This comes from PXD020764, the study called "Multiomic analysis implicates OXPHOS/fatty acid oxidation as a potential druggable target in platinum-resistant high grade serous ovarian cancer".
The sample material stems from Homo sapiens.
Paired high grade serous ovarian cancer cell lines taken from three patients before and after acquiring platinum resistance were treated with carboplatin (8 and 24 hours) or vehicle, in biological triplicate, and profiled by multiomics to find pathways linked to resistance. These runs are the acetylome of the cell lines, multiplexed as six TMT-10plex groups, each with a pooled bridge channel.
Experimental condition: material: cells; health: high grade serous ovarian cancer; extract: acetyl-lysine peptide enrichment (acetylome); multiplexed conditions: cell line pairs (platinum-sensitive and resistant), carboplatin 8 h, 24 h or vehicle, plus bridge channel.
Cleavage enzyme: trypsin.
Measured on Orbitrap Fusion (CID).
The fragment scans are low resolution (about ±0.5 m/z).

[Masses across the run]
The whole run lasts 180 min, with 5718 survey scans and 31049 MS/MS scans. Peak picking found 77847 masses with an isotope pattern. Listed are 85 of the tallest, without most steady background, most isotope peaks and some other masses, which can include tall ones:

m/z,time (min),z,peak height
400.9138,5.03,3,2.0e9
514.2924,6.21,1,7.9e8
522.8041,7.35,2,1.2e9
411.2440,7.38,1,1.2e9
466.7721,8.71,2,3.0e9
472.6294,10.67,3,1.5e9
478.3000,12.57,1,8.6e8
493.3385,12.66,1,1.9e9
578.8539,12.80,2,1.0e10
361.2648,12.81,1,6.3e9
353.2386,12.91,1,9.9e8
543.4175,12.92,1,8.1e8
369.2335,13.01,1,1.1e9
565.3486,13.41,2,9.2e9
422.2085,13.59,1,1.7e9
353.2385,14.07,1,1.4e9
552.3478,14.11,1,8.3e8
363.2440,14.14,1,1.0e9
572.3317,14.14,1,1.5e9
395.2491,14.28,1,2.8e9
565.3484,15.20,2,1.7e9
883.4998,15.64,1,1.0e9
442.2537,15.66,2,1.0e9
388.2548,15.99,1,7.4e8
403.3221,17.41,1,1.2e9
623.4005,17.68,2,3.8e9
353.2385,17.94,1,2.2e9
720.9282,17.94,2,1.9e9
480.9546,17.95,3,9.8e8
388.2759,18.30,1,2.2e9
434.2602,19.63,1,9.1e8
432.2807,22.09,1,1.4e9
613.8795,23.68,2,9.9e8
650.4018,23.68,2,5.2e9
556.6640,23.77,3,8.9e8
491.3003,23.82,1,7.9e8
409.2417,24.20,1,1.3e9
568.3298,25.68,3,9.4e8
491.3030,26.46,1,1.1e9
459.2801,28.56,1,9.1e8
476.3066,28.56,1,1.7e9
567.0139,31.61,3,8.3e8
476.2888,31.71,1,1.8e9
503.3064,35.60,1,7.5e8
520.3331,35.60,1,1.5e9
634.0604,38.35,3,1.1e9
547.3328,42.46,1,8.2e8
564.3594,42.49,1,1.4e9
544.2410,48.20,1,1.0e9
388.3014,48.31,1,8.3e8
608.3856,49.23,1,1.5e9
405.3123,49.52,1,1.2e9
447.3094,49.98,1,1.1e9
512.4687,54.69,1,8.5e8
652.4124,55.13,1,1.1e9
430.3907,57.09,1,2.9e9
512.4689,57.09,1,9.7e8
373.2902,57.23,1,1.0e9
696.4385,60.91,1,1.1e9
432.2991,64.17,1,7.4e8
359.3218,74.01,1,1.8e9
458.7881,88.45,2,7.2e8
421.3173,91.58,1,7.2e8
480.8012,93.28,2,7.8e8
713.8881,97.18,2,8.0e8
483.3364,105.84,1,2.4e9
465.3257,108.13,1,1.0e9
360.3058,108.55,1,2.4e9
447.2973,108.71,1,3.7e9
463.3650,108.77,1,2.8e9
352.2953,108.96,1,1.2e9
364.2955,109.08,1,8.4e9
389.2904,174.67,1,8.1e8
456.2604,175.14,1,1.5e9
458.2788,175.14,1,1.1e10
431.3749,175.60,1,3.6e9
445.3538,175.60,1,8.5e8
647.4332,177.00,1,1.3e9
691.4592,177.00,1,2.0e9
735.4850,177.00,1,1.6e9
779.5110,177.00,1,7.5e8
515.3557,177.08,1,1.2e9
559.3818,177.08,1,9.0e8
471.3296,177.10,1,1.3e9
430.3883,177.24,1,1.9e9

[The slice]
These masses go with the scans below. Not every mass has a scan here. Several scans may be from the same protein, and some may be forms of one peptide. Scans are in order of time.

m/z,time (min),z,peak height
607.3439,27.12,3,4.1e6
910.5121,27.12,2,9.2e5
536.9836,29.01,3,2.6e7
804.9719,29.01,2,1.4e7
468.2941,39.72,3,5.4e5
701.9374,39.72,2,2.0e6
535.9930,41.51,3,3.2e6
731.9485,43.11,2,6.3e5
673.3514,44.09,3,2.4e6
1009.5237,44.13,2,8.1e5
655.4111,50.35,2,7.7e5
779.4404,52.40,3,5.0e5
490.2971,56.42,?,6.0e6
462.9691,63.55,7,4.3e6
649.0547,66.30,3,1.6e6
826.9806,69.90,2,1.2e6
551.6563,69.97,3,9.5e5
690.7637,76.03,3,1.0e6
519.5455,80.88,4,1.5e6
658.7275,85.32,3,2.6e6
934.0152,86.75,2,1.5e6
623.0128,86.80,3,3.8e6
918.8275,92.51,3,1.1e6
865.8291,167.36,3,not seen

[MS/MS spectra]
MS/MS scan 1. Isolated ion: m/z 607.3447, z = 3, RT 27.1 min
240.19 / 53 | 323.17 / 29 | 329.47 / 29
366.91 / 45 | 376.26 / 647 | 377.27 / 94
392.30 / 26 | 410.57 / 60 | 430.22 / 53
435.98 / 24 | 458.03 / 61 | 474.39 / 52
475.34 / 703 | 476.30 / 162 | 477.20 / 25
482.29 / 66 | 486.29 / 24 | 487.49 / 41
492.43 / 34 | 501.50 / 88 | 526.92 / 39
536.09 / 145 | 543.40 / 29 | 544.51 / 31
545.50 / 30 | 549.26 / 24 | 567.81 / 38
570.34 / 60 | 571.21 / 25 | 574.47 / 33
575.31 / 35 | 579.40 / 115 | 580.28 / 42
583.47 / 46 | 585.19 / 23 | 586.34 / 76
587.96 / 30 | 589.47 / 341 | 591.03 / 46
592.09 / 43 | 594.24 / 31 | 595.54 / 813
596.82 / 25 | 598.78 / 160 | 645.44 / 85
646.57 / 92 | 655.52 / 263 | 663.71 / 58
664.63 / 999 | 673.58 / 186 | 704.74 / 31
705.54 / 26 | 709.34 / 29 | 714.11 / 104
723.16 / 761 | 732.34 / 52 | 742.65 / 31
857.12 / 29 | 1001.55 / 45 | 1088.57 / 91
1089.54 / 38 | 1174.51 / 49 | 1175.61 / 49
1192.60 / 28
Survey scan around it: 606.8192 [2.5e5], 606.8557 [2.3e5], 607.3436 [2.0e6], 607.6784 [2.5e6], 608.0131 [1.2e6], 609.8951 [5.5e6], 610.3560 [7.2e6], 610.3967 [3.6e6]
Fragment assignments: 664.63: b11-H2O++ | 723.16: b12++ | 475.34: y2 | 376.26: y1 | 655.52: b4 | 673.58: b11++ | 476.30: y2 isotope | 536.09: b9-H2O++ | 579.40: b10-H2O++ | 714.11: b12-H2O++ | 377.27: y1 isotope | 1088.57: b9 | 501.50: b8++ | 645.44: y3 | 482.29: y7++ | 430.22: b2 | 583.47: y9++ | 1001.55: b8 | 1089.54: b9 isotope
Matches:
- [TMT6plex]-VTPQSDGSSSK[Acetyl]VK[TMT6plex]	99%
Protein: Heat shock 70 kDa protein 4 (HSPA4, P34932)

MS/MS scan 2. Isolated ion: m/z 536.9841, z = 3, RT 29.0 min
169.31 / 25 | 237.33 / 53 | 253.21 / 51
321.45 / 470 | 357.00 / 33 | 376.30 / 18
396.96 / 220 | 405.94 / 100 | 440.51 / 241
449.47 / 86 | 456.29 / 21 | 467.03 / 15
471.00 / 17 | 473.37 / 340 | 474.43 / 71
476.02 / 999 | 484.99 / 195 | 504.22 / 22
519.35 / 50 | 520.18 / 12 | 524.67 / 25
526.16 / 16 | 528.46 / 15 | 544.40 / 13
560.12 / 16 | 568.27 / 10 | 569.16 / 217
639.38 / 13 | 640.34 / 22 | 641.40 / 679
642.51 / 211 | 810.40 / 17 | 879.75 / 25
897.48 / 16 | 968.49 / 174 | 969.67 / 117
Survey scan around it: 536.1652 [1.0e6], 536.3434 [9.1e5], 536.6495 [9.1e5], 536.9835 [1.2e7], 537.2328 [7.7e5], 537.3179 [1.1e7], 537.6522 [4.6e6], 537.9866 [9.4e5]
Fragment assignments: 476.02: b7-H2O++ | 641.40: y4 | 321.45: y4++ | 473.37: y2 | 440.51: b6-H2O++ | 396.96: b5-H2O++ | 569.16: b9++ | 642.51: y4 isotope | 484.99: b7++ | 968.49: b7 | 405.94: b5++ | 449.47: b6++ | 474.43: y2 isotope | 237.33: y2++ | 357.00: y5++ | 640.34: b4 | 456.29: b2 | 376.30: y1 | 897.48: b6 | 544.40: y3
Matches:
- [TMT6plex]-PEPSK[Acetyl]SAPAPK[TMT6plex]	99%
Protein: Histone H2B type 1-N (H2BC15, Q99877) (or a close relative)

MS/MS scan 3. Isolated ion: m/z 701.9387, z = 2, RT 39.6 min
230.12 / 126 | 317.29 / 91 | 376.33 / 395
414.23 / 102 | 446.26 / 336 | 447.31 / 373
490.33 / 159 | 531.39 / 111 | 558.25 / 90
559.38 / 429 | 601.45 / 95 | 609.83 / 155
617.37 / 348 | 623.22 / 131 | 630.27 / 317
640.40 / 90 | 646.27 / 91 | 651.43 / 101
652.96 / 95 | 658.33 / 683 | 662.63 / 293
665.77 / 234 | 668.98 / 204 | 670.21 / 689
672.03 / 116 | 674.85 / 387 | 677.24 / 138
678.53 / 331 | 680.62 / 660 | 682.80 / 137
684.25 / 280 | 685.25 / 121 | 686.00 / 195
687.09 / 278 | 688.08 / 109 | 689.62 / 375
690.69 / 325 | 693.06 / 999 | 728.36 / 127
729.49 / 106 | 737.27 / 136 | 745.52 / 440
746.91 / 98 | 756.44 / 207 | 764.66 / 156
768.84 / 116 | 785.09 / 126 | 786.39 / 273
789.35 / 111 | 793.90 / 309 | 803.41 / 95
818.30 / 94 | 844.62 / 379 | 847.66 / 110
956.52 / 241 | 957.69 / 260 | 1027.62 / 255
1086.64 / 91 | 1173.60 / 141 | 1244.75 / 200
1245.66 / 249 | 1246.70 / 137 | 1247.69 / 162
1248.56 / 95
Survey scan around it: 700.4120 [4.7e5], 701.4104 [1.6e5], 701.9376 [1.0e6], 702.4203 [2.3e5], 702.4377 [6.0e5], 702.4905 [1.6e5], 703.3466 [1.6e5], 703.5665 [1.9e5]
Fragment assignments: 693.06: parent-H2O++ | 658.33: b4 | 745.52: y4 | 559.38: b3 | 376.33: y1 | 844.62: y5 | 447.31: y2 | 617.37: y3 | 446.26: b2 | 786.39: b5 | 957.69: y6 | 1027.62: b7 | 956.52: b6 | 531.39: a3 | 317.29: b1 | 1086.64: y7 | 640.40: b4-H2O
Matches:
- [TMT6plex]-SELVQK[Acetyl]AK[TMT6plex]	99%
Protein: 14-3-3 protein beta/alpha (YWHAB, P31946)

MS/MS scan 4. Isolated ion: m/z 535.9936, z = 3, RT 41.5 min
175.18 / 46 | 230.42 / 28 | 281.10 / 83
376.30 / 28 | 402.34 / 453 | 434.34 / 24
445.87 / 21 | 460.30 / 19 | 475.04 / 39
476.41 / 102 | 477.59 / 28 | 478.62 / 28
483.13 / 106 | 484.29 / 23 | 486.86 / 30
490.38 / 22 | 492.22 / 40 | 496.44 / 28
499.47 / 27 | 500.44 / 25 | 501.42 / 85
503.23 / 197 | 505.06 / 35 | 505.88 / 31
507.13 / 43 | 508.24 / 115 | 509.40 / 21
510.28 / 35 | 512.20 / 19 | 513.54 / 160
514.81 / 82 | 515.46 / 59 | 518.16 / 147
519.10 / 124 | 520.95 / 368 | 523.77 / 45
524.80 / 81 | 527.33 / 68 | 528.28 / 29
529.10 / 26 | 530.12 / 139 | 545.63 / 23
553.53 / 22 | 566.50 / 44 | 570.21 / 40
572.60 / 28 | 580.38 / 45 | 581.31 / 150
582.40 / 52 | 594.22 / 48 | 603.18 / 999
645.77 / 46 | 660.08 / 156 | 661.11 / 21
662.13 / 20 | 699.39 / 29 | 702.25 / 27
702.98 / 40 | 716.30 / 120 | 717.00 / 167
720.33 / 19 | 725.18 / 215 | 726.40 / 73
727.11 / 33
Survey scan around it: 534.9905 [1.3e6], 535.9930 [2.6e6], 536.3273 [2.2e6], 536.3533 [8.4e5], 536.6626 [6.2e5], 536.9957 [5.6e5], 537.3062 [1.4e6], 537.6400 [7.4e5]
Fragment assignments: 603.18: y10++ | 402.34: b2 | 513.54: b7++ | 660.08: b10++ | 581.31: y5 | 530.12: parent-H2O+++ | 501.42: b3 | 582.40: y5 isotope | 175.18: y1 | 699.39: b5
Matches:
- [TMT6plex]-GDVPTK[Acetyl]RPPVLR	98%
Protein: Large ribosomal subunit protein eL8 (RPL7A, P62424)

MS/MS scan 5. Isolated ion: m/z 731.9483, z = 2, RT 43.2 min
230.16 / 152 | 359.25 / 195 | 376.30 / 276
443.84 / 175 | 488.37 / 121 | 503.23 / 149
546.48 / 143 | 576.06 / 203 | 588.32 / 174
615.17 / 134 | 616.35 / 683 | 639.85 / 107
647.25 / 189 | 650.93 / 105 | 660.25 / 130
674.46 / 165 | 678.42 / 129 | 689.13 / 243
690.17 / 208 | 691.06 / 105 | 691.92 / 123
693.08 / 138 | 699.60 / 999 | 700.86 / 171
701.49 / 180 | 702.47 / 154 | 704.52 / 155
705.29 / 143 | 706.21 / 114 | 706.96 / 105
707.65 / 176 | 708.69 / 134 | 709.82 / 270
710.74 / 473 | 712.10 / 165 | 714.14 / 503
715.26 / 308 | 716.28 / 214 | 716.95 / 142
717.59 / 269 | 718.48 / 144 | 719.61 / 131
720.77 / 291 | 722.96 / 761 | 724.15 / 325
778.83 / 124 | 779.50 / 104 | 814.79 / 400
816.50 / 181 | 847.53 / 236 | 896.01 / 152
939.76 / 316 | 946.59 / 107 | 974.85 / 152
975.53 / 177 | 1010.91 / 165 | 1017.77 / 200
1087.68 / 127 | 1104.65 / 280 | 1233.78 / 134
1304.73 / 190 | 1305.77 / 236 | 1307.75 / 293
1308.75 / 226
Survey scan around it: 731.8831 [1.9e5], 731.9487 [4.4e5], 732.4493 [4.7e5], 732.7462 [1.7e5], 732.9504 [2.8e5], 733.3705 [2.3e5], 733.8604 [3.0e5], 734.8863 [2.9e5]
Fragment assignments: 722.96: parent-H2O++ | 616.35: b4 | 1104.65: y8 | 376.30: y1 | 847.53: y5 | 1017.77: y7 | 359.25: b1 | 816.50: b6 | 701.49: a5 | 588.32: a4 | 503.23: b3 | 546.48: y2 | 1087.68: b8 or y8-NH3
Matches:
- [TMT6plex]-ESGLISTK[Acetyl]K[TMT6plex]	99%
Protein: p21-activated protein kinase-interacting protein 1 (PAK1IP1, Q9NWT1)

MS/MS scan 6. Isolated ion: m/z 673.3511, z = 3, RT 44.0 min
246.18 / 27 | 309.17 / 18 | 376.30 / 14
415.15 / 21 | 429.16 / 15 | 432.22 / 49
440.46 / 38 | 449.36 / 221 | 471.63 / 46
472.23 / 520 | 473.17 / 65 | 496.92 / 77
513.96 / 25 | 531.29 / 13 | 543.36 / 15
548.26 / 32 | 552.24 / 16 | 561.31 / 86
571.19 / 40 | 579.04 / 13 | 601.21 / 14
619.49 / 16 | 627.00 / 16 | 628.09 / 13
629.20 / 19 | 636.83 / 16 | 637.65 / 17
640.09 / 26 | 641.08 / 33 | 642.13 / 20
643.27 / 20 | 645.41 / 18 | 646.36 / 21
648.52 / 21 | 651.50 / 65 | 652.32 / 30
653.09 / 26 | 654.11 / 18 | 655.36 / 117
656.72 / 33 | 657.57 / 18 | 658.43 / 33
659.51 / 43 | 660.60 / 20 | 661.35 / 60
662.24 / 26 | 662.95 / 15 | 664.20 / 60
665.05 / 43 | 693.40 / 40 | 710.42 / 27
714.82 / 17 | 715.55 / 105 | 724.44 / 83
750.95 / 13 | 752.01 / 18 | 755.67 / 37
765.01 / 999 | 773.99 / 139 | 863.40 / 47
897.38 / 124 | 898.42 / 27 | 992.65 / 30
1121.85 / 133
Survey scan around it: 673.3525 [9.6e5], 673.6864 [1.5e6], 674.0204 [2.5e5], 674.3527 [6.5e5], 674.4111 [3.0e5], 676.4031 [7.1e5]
Fragment assignments: 765.01: b12-H2O++ | 472.23: y4 | 449.36: y8++ | 773.99: b12++ | 897.38: y8 | 655.36: y6-NH3 | 715.55: b11-H2O++ | 561.31: b8++ | 724.44: b11++ | 496.92: b7++ | 473.17: y4 isotope | 432.22: b6++ | 863.40: b6 | 571.19: y5 | 693.40: b5 | 992.65: b7 | 246.18: y2 | 898.42: y8 isotope | 513.96: y9++
Matches:
- [TMT6plex]-GASTFK[Acetyl]EEPQTVPEAR	90%
Protein: Transcription factor JunB (JUNB, P17275)

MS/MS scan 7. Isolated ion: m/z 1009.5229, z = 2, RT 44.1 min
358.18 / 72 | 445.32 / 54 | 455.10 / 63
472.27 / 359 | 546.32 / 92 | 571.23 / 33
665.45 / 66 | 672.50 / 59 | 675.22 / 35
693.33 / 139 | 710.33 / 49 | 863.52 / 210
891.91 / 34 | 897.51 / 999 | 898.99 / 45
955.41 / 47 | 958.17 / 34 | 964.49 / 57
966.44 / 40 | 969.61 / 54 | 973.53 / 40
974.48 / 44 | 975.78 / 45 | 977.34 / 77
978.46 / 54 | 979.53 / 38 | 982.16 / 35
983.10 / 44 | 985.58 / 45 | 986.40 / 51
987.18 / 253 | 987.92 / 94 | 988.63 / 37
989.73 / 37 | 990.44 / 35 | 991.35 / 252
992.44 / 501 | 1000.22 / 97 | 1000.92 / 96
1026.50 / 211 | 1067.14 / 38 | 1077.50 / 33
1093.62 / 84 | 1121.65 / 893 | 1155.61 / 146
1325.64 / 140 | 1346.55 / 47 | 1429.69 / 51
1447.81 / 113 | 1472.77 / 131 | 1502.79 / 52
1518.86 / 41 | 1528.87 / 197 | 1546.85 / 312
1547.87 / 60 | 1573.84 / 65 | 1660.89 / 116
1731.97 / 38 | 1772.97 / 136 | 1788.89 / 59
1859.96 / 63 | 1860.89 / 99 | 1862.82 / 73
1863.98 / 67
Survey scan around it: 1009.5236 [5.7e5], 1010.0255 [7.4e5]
Same neutral mass as scan 6, in a different charge state and at about the same time. Shared peaks include scan 6's b5, b6, b7, y4, y5 and y8.
Fragment assignments: 897.51: y8 | 1121.65: b8 | 992.44: b7 | 472.27: y4 | 1546.85: b12 | 1026.50: y9 | 863.52: b6 | 1528.87: b12-H2O | 1155.61: y10 | 1325.64: y11 | 693.33: b5 | 1772.97: b14 | 1472.77: y12 | 1660.89: y14 | 1447.81: b11 | 1000.22: parent-H2O++ | 546.32: b4 | 1093.62: a8 | 665.45: a5 | 1573.84: y13 | 1547.87: b12 isotope | 672.50: y6 | 964.49: a7 | 445.32: b3 | 1429.69: b11-H2O | 974.48: b7-H2O | 1518.86: a12 | 1731.97: y15 | 571.23: y5
Matches:
- [TMT6plex]-GASTFK[Acetyl]EEPQTVPEAR	99%
Protein: Transcription factor JunB (JUNB, P17275)

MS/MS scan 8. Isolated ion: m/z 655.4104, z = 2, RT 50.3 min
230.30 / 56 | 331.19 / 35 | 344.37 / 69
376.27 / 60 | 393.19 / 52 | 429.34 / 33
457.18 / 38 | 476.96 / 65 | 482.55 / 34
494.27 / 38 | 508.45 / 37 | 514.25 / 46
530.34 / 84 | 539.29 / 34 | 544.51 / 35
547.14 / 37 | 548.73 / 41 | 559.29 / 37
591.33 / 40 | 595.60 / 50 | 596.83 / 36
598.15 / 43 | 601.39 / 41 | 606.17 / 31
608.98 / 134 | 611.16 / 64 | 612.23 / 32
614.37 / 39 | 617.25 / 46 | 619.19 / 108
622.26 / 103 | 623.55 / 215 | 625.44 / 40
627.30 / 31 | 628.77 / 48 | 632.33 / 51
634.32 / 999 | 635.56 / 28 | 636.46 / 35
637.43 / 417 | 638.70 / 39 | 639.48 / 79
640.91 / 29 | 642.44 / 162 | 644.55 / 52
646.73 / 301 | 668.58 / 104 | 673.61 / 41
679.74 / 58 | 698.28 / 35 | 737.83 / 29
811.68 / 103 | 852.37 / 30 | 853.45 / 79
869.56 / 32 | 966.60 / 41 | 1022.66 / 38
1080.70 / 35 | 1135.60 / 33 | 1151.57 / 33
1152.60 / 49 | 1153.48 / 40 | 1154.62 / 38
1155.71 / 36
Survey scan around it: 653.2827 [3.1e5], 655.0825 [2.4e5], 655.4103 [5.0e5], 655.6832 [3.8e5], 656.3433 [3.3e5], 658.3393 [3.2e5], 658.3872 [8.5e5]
Fragment assignments: 646.73: parent-H2O++ | 642.44: b4 | 668.58: y5 | 344.37: b1 | 514.25: b3 | 966.60: y8 | 625.44: b4-NH3 | 1022.66: b7 | 429.34: a2
Matches:
- [TMT6plex]-NLGQPIK[Acetyl]IR	99%
Protein: Heat shock 70 kDa protein 4 (HSPA4, P34932)

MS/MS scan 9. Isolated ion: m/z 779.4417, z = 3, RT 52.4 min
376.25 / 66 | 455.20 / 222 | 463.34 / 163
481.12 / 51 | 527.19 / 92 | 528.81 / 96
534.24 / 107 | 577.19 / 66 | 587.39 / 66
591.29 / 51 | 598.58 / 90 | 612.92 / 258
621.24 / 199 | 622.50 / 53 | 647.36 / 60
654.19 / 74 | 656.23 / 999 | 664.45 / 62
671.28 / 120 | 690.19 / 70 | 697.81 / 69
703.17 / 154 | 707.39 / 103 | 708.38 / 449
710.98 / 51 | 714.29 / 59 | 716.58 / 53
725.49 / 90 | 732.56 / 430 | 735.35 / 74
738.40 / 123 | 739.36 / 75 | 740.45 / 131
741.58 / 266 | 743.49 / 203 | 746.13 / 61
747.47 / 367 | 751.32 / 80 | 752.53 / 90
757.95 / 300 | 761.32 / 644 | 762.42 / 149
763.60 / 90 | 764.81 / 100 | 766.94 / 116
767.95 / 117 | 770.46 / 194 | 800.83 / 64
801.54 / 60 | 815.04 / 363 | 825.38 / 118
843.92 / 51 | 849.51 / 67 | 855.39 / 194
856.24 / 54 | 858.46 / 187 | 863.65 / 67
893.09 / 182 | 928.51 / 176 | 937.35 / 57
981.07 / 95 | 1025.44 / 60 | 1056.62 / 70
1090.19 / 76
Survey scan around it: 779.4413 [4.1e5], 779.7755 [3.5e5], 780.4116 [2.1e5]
Fragment assignments: 656.23: b8++ | 708.38: y5 | 732.56: b9-H2O++ | 815.04: b10++ | 741.58: b9++ | 612.92: b7++ | 621.24: y4 | 855.39: y6 | 858.46: b11++ | 893.09: b12-H2O++ | 928.51: b13-H2O++ | 463.34: y2 | 534.24: y3 | 528.81: b5++ | 981.07: b14++ | 1056.62: b5 | 697.81: y11++ | 587.39: b1 | 376.25: y1 | 1025.44: y7 | 856.24: y6 isotope
Matches:
- [TMT6plex]-K[TMT6plex]PEENPASK[Acetyl]FSSASK[TMT6plex]	99%
Protein: Eukaryotic translation initiation factor 4B (EIF4B, P23588)

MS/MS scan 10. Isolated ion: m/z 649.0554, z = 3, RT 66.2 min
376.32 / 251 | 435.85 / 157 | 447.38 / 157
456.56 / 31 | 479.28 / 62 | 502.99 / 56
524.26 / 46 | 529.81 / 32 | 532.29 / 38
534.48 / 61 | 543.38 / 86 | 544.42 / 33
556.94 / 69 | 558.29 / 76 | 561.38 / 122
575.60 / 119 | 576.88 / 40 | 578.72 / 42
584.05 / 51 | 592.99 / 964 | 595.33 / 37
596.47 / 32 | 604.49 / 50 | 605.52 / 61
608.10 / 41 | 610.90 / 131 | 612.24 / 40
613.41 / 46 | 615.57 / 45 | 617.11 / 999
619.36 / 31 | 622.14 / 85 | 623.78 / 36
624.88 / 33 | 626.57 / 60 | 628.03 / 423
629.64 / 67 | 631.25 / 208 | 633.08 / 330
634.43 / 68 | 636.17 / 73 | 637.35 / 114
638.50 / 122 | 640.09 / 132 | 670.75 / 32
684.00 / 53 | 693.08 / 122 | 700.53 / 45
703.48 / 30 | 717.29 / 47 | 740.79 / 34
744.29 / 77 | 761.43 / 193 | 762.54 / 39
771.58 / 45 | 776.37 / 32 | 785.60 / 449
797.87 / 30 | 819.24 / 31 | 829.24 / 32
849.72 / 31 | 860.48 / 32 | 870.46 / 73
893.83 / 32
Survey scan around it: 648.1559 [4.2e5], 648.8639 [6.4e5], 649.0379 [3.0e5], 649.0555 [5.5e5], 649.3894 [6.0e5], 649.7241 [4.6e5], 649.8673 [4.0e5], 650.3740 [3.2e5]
Fragment assignments: 592.99: b10++ | 785.60: b14++ | 376.32: y1 | 761.43: y5 | 447.38: y2 | 435.85: b7++ | 561.38: y3 | 693.08: b12++ | 543.38: b9++ or y3-H2O | 558.29: b4 | 870.46: b7 | 479.28: b8++ | 762.54: y5 isotope | 860.48: y6
Matches:
- [TMT6plex]-SIGAAAK[Acetyl]SQVISNAK[TMT6plex]	99%
Protein: Heat shock 70 kDa protein 4 (HSPA4, P34932)

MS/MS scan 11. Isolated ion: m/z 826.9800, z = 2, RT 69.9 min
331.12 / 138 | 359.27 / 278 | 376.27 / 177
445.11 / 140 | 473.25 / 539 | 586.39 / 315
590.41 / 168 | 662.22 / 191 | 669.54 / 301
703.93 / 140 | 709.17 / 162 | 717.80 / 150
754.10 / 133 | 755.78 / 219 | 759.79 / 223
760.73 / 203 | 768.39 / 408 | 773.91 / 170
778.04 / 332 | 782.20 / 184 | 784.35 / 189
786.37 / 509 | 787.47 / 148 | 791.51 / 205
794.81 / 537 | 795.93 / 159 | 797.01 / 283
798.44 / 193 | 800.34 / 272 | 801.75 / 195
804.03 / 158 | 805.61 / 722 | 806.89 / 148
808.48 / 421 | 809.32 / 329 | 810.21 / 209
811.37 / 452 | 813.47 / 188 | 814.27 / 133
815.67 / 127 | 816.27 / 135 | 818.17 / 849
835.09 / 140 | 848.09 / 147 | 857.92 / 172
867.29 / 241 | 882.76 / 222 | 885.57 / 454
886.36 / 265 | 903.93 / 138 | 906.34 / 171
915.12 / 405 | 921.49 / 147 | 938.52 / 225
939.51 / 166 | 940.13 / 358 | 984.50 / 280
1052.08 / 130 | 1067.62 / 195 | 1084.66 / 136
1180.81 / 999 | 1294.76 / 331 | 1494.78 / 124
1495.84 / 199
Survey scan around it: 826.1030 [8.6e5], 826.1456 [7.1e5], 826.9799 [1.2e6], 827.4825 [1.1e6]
Fragment assignments: 1180.81: y10 | 818.17: parent-H2O++ | 473.25: b2 | 786.37: y6 | 885.57: y7 | 768.39: b5 | 1294.76: y11 | 586.39: y4 | 669.54: b4 | 984.50: y8 | 359.27: b1 | 938.52: b7 | 1067.62: b8 | 939.51: b7 isotope | 787.47: y6 isotope | 921.49: b7-NH3 | 445.11: a2 | 331.12: a1
Matches:
- [TMT6plex]-ENPVVVAEK[Acetyl]IQR	99%
Protein: AN1-type zinc finger protein 5 (ZFAND5, O76080)

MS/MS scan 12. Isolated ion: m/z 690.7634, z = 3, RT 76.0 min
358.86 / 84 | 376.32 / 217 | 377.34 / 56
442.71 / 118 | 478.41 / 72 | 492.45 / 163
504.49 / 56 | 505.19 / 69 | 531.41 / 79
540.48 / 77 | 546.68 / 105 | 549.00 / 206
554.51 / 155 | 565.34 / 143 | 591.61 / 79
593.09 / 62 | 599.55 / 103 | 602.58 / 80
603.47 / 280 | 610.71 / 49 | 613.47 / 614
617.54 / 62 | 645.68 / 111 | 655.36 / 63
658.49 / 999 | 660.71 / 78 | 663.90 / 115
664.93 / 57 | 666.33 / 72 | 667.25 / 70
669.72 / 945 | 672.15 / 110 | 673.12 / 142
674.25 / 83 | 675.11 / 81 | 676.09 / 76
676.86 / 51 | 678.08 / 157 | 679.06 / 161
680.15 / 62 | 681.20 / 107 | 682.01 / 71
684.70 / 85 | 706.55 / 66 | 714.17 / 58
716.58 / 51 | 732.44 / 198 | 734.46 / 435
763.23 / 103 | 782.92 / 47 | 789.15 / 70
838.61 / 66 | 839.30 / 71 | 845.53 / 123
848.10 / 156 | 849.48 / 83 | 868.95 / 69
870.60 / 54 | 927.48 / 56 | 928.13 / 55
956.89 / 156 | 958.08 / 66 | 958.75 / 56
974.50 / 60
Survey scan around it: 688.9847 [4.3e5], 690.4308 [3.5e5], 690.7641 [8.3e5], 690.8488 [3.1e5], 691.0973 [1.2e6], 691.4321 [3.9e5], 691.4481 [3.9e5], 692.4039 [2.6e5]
Fragment assignments: 669.72: b8++ | 613.47: b7++ | 734.46: b9++ | 603.47: y3 | 376.32: y1 | 549.00: b6++ | 732.44: y4 | 492.45: b5++ | 678.08: y10++ | 848.10: b11++ | 845.53: y5 | 763.23: b10++ | 358.86: b2++ | 377.34: y1 isotope | 716.58: b2
Matches:
- [TMT6plex]-K[TMT6plex]EPAVLELEGK[Acetyl]K[TMT6plex]	99%
Protein: Adenylyl cyclase-associated protein 1 (CAP1, Q01518)

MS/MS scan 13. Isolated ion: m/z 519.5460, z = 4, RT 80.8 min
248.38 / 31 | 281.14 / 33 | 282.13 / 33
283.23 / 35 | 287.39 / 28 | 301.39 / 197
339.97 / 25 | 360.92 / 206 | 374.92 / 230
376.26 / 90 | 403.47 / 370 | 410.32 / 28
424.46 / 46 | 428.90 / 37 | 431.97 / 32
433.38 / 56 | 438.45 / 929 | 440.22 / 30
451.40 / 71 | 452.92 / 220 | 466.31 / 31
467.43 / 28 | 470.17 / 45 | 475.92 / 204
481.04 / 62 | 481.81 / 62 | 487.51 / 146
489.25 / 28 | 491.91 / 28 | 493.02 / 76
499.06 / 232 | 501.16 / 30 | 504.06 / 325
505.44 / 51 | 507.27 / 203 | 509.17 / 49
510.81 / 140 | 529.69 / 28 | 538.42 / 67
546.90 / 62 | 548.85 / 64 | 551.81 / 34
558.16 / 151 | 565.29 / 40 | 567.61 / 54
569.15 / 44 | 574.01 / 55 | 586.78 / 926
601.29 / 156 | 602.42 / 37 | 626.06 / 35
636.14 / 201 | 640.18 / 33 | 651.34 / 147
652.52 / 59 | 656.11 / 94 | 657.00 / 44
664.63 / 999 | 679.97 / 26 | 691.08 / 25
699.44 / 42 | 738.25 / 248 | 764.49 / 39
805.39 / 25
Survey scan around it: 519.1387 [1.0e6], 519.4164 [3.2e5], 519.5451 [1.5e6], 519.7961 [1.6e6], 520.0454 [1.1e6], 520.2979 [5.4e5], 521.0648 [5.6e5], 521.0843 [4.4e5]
Fragment assignments: 664.63: y11++ | 586.78: y9++ | 403.47: b5++ | 504.06: y2 | 738.25: y12++ | 374.92: b4++ | 452.92: b6++ | 475.92: b12+++ | 636.14: y10++ | 301.39: b3++ or b1 | 601.29: b3 | 558.16: y8++ | 651.34: y3 | 376.26: y1 | 652.52: y3 isotope | 764.49: y4 | 602.42: b3 isotope | 805.39: b5
Matches:
- [TMT6plex]-AHYFGVGGGVHLFQK[TMT6plex]	99%
Protein: Histidine protein methyltransferase 1 homolog (METTL18, O95568)

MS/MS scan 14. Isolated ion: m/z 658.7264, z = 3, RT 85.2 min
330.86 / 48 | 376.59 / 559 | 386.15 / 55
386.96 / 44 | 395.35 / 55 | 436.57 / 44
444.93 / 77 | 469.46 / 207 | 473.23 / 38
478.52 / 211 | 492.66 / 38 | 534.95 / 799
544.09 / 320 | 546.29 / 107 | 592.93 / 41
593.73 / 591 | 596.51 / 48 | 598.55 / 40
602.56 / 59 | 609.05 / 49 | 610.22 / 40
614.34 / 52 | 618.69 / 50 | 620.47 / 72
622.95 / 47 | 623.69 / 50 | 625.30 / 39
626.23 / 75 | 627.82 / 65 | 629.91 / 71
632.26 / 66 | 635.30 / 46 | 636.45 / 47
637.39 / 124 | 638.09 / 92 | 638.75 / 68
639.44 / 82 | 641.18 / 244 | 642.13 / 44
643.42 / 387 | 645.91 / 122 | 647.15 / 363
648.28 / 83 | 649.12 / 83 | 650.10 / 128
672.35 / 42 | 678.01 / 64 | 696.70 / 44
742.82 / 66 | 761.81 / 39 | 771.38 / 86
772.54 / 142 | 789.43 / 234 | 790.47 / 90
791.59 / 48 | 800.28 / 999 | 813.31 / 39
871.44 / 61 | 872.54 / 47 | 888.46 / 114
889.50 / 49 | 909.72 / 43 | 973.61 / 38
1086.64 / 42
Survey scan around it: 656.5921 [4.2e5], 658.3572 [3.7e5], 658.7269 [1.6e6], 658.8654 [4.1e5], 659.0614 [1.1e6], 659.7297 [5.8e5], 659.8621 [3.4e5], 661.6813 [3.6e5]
Fragment assignments: 800.28: b13++ | 534.95: b9-H2O++ | 593.73: b10++ | 544.09: b9++ | 789.43: y4 | 888.46: y5 | 546.29: y2 | 790.47: y4 isotope | 771.38: b6 | 871.44: y5-NH3 | 889.50: y5 isotope | 672.35: b5 | 1086.64: b9 | 973.61: b8
Matches:
- [TMT6plex]-AGVNTVTTLVENK[Acetyl]K[TMT6plex]	99%
Protein: Large ribosomal subunit protein eL8 (RPL7A, P62424)

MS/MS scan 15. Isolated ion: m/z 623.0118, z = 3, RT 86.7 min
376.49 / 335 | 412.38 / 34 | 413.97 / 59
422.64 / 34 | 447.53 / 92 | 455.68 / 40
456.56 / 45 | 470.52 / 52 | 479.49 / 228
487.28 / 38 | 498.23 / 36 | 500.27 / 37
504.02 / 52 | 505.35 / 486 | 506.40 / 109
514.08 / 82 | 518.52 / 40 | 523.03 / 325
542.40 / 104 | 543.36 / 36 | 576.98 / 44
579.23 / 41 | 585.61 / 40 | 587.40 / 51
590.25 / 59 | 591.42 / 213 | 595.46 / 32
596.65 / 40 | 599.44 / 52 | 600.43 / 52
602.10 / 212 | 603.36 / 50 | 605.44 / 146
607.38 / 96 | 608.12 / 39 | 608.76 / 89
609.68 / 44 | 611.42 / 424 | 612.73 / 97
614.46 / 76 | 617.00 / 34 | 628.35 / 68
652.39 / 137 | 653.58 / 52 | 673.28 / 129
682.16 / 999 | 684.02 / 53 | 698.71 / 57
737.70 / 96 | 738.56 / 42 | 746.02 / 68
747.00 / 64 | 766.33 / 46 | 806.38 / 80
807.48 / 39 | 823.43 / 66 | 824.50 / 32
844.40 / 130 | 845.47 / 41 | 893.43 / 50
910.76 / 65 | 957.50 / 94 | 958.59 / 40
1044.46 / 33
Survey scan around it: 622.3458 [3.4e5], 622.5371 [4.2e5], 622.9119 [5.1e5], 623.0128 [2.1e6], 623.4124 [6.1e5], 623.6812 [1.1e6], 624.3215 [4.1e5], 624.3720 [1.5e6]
Fragment assignments: 682.16: b10++ | 505.35: y2 | 611.42: y9-H2O++ or b3-NH3 | 376.49: y1 | 523.03: b7++ | 479.49: b6++ | 652.39: y3 | 844.40: b5 | 673.28: b10-NH3++ or b10-H2O++ | 506.40: y2 isotope | 542.40: b8-H2O++ | 957.50: b6 | 608.76: b9++ | 806.38: y5-NH3 | 628.35: b3 | 823.43: y5 | 653.58: y3 isotope | 766.33: y4 | 576.98: y8++ | 845.47: b5 isotope | 455.68: y6++ | 958.59: b6 isotope | 807.48: y5-NH3 isotope | 487.28: y2-H2O | 824.50: y5 isotope
Matches:
- [TMT6plex]-DLK[Acetyl]SELSGNFEK[TMT6plex]	99%
Protein: Annexin A11 (ANXA11, P50995)

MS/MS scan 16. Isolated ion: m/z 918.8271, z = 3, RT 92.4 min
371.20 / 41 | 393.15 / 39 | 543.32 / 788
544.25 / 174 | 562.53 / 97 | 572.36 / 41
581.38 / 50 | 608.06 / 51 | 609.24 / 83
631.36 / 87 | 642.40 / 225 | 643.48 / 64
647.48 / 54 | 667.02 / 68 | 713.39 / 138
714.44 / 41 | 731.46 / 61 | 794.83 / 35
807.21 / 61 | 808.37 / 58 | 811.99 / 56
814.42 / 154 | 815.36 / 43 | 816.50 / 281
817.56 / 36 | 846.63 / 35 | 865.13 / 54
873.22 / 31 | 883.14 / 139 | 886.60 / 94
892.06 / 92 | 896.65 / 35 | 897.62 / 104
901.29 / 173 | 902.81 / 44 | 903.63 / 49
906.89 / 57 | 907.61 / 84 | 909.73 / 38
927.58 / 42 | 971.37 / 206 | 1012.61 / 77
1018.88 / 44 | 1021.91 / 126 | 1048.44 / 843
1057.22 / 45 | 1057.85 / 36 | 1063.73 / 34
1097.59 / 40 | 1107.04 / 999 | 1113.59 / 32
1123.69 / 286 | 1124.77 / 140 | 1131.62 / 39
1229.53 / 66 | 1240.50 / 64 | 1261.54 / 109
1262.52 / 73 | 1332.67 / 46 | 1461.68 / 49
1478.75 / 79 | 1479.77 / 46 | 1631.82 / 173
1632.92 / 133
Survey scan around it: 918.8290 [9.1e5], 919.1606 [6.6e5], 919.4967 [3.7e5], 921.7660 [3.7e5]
Fragment assignments: 1107.04: b19++ | 1048.44: y19++ | 543.32: y5 | 1123.69: y11 | 816.50: b13++ | 642.40: y6 | 971.37: b16++ | 544.25: y5 isotope | 1631.82: b13 | 814.42: y8 | 1124.77: y11 isotope | 713.39: y7 | 1632.92: b13 isotope | 1021.91: b17++ | 1261.54: b10 | 562.53: y11++ | 631.36: a5 or b10++ | 1012.61: b17-H2O++ | 1262.52: b10 isotope | 643.48: y6 isotope | 731.46: b12++ | 647.48: y12++ | 865.13: b14++ | 1461.68: b12 | 1332.67: b11 | 1057.22: b18++ | 815.36: y8 isotope | 927.58: y9 | 714.44: y7 isotope | 572.36: b4 | 371.20: y3-H2O | 1097.59: b19-H2O++
Matches:
- [TMT6plex]-GDVASC[Carbamidomethyl]NTQVAEK[Acetyl]PVLTAVPGITR	99%
Protein: Zinc finger CCCH domain-containing protein 11A (ZC3H11A, O75152)

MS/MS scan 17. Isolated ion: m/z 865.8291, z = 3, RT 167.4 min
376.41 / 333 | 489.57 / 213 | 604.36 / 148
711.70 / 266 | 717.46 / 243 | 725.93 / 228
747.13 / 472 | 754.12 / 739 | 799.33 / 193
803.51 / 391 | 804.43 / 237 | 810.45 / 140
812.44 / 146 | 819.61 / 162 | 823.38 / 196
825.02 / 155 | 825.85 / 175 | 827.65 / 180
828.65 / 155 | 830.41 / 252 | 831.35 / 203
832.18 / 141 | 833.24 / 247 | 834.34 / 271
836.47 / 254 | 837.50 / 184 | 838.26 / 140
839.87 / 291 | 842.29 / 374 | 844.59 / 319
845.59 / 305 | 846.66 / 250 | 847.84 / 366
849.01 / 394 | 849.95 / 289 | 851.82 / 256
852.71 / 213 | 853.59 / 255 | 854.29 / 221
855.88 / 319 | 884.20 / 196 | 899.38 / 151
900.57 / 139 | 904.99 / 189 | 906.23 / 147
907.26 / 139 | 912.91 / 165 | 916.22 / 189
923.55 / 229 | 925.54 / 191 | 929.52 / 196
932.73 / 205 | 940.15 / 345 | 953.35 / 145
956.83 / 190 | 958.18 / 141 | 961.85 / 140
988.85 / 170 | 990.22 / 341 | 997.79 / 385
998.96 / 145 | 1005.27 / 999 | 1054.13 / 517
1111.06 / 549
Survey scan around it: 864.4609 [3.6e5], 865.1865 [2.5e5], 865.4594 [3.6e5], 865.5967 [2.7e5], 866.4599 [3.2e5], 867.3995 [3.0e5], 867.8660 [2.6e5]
Fragment assignments: 1111.06: b18++ | 1054.13: b17++ | 747.13: b12++ | 803.51: y13++ or b13++ | 997.79: b16++ | 940.15: b15++ | 990.22: y6 or b6 | 830.41: y5 | 717.46: y4
Matches:
- [TMT6plex]-IWHPNISSVTGAIC[Carbamidomethyl]LDILK[TMT6plex]	99%
Protein: Ubiquitin-conjugating enzyme E2 K (UBE2K, P61086)

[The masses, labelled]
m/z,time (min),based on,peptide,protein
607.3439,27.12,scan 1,[TMT6plex]-VTPQSDGSSSK[Acetyl]VK[TMT6plex],HSPA4
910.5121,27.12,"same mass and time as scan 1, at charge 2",[TMT6plex]-VTPQSDGSSSK[Acetyl]VK[TMT6plex],HSPA4
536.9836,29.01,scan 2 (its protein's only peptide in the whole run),[TMT6plex]-PEPSK[Acetyl]SAPAPK[TMT6plex],H2BC15 (or a close relative) (rests on one peptide)
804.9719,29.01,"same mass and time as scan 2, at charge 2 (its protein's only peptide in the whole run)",[TMT6plex]-PEPSK[Acetyl]SAPAPK[TMT6plex],H2BC15 (or a close relative) (rests on one peptide)
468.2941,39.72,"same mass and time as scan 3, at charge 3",[TMT6plex]-SELVQK[Acetyl]AK[TMT6plex],YWHAB
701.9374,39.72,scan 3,[TMT6plex]-SELVQK[Acetyl]AK[TMT6plex],YWHAB
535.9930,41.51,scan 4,[TMT6plex]-GDVPTK[Acetyl]RPPVLR,RPL7A
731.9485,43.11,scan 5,[TMT6plex]-ESGLISTK[Acetyl]K[TMT6plex],PAK1IP1
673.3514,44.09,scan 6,[TMT6plex]-GASTFK[Acetyl]EEPQTVPEAR,JUNB
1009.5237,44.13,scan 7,[TMT6plex]-GASTFK[Acetyl]EEPQTVPEAR,JUNB
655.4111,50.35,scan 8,[TMT6plex]-NLGQPIK[Acetyl]IR,HSPA4
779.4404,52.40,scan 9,[TMT6plex]-K[TMT6plex]PEENPASK[Acetyl]FSSASK[TMT6plex],EIF4B
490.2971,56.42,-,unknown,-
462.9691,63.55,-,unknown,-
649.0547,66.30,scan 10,[TMT6plex]-SIGAAAK[Acetyl]SQVISNAK[TMT6plex],HSPA4
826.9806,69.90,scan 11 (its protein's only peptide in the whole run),[TMT6plex]-ENPVVVAEK[Acetyl]IQR,ZFAND5 (rests on one peptide)
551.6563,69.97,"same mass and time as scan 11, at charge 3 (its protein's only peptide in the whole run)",[TMT6plex]-ENPVVVAEK[Acetyl]IQR,ZFAND5 (rests on one peptide)
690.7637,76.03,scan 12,[TMT6plex]-K[TMT6plex]EPAVLELEGK[Acetyl]K[TMT6plex],CAP1
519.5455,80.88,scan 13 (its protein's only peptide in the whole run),[TMT6plex]-AHYFGVGGGVHLFQK[TMT6plex],METTL18 (rests on one peptide)
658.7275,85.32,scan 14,[TMT6plex]-AGVNTVTTLVENK[Acetyl]K[TMT6plex],RPL7A
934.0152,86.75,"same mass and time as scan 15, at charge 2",[TMT6plex]-DLK[Acetyl]SELSGNFEK[TMT6plex],ANXA11
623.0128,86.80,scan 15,[TMT6plex]-DLK[Acetyl]SELSGNFEK[TMT6plex],ANXA11
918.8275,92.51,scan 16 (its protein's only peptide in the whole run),[TMT6plex]-GDVASC[Carbamidomethyl]NTQVAEK[Acetyl]PVLTAVPGITR,ZC3H11A (rests on one peptide)
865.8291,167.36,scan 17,[TMT6plex]-IWHPNISSVTGAIC[Carbamidomethyl]LDILK[TMT6plex],UBE2K

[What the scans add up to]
- Scans 1, 8 and 10: 3 peptides of Heat shock 70 kDa protein 4 (HSPA4, P34932). These scans cover residues 47-61, 467-479 and 680-688 of its 840 residues.
- Scans 4 and 14: 2 peptides of Large ribosomal subunit protein eL8 (RPL7A, P62424). These scans cover residues 126-151 of its 266 residues.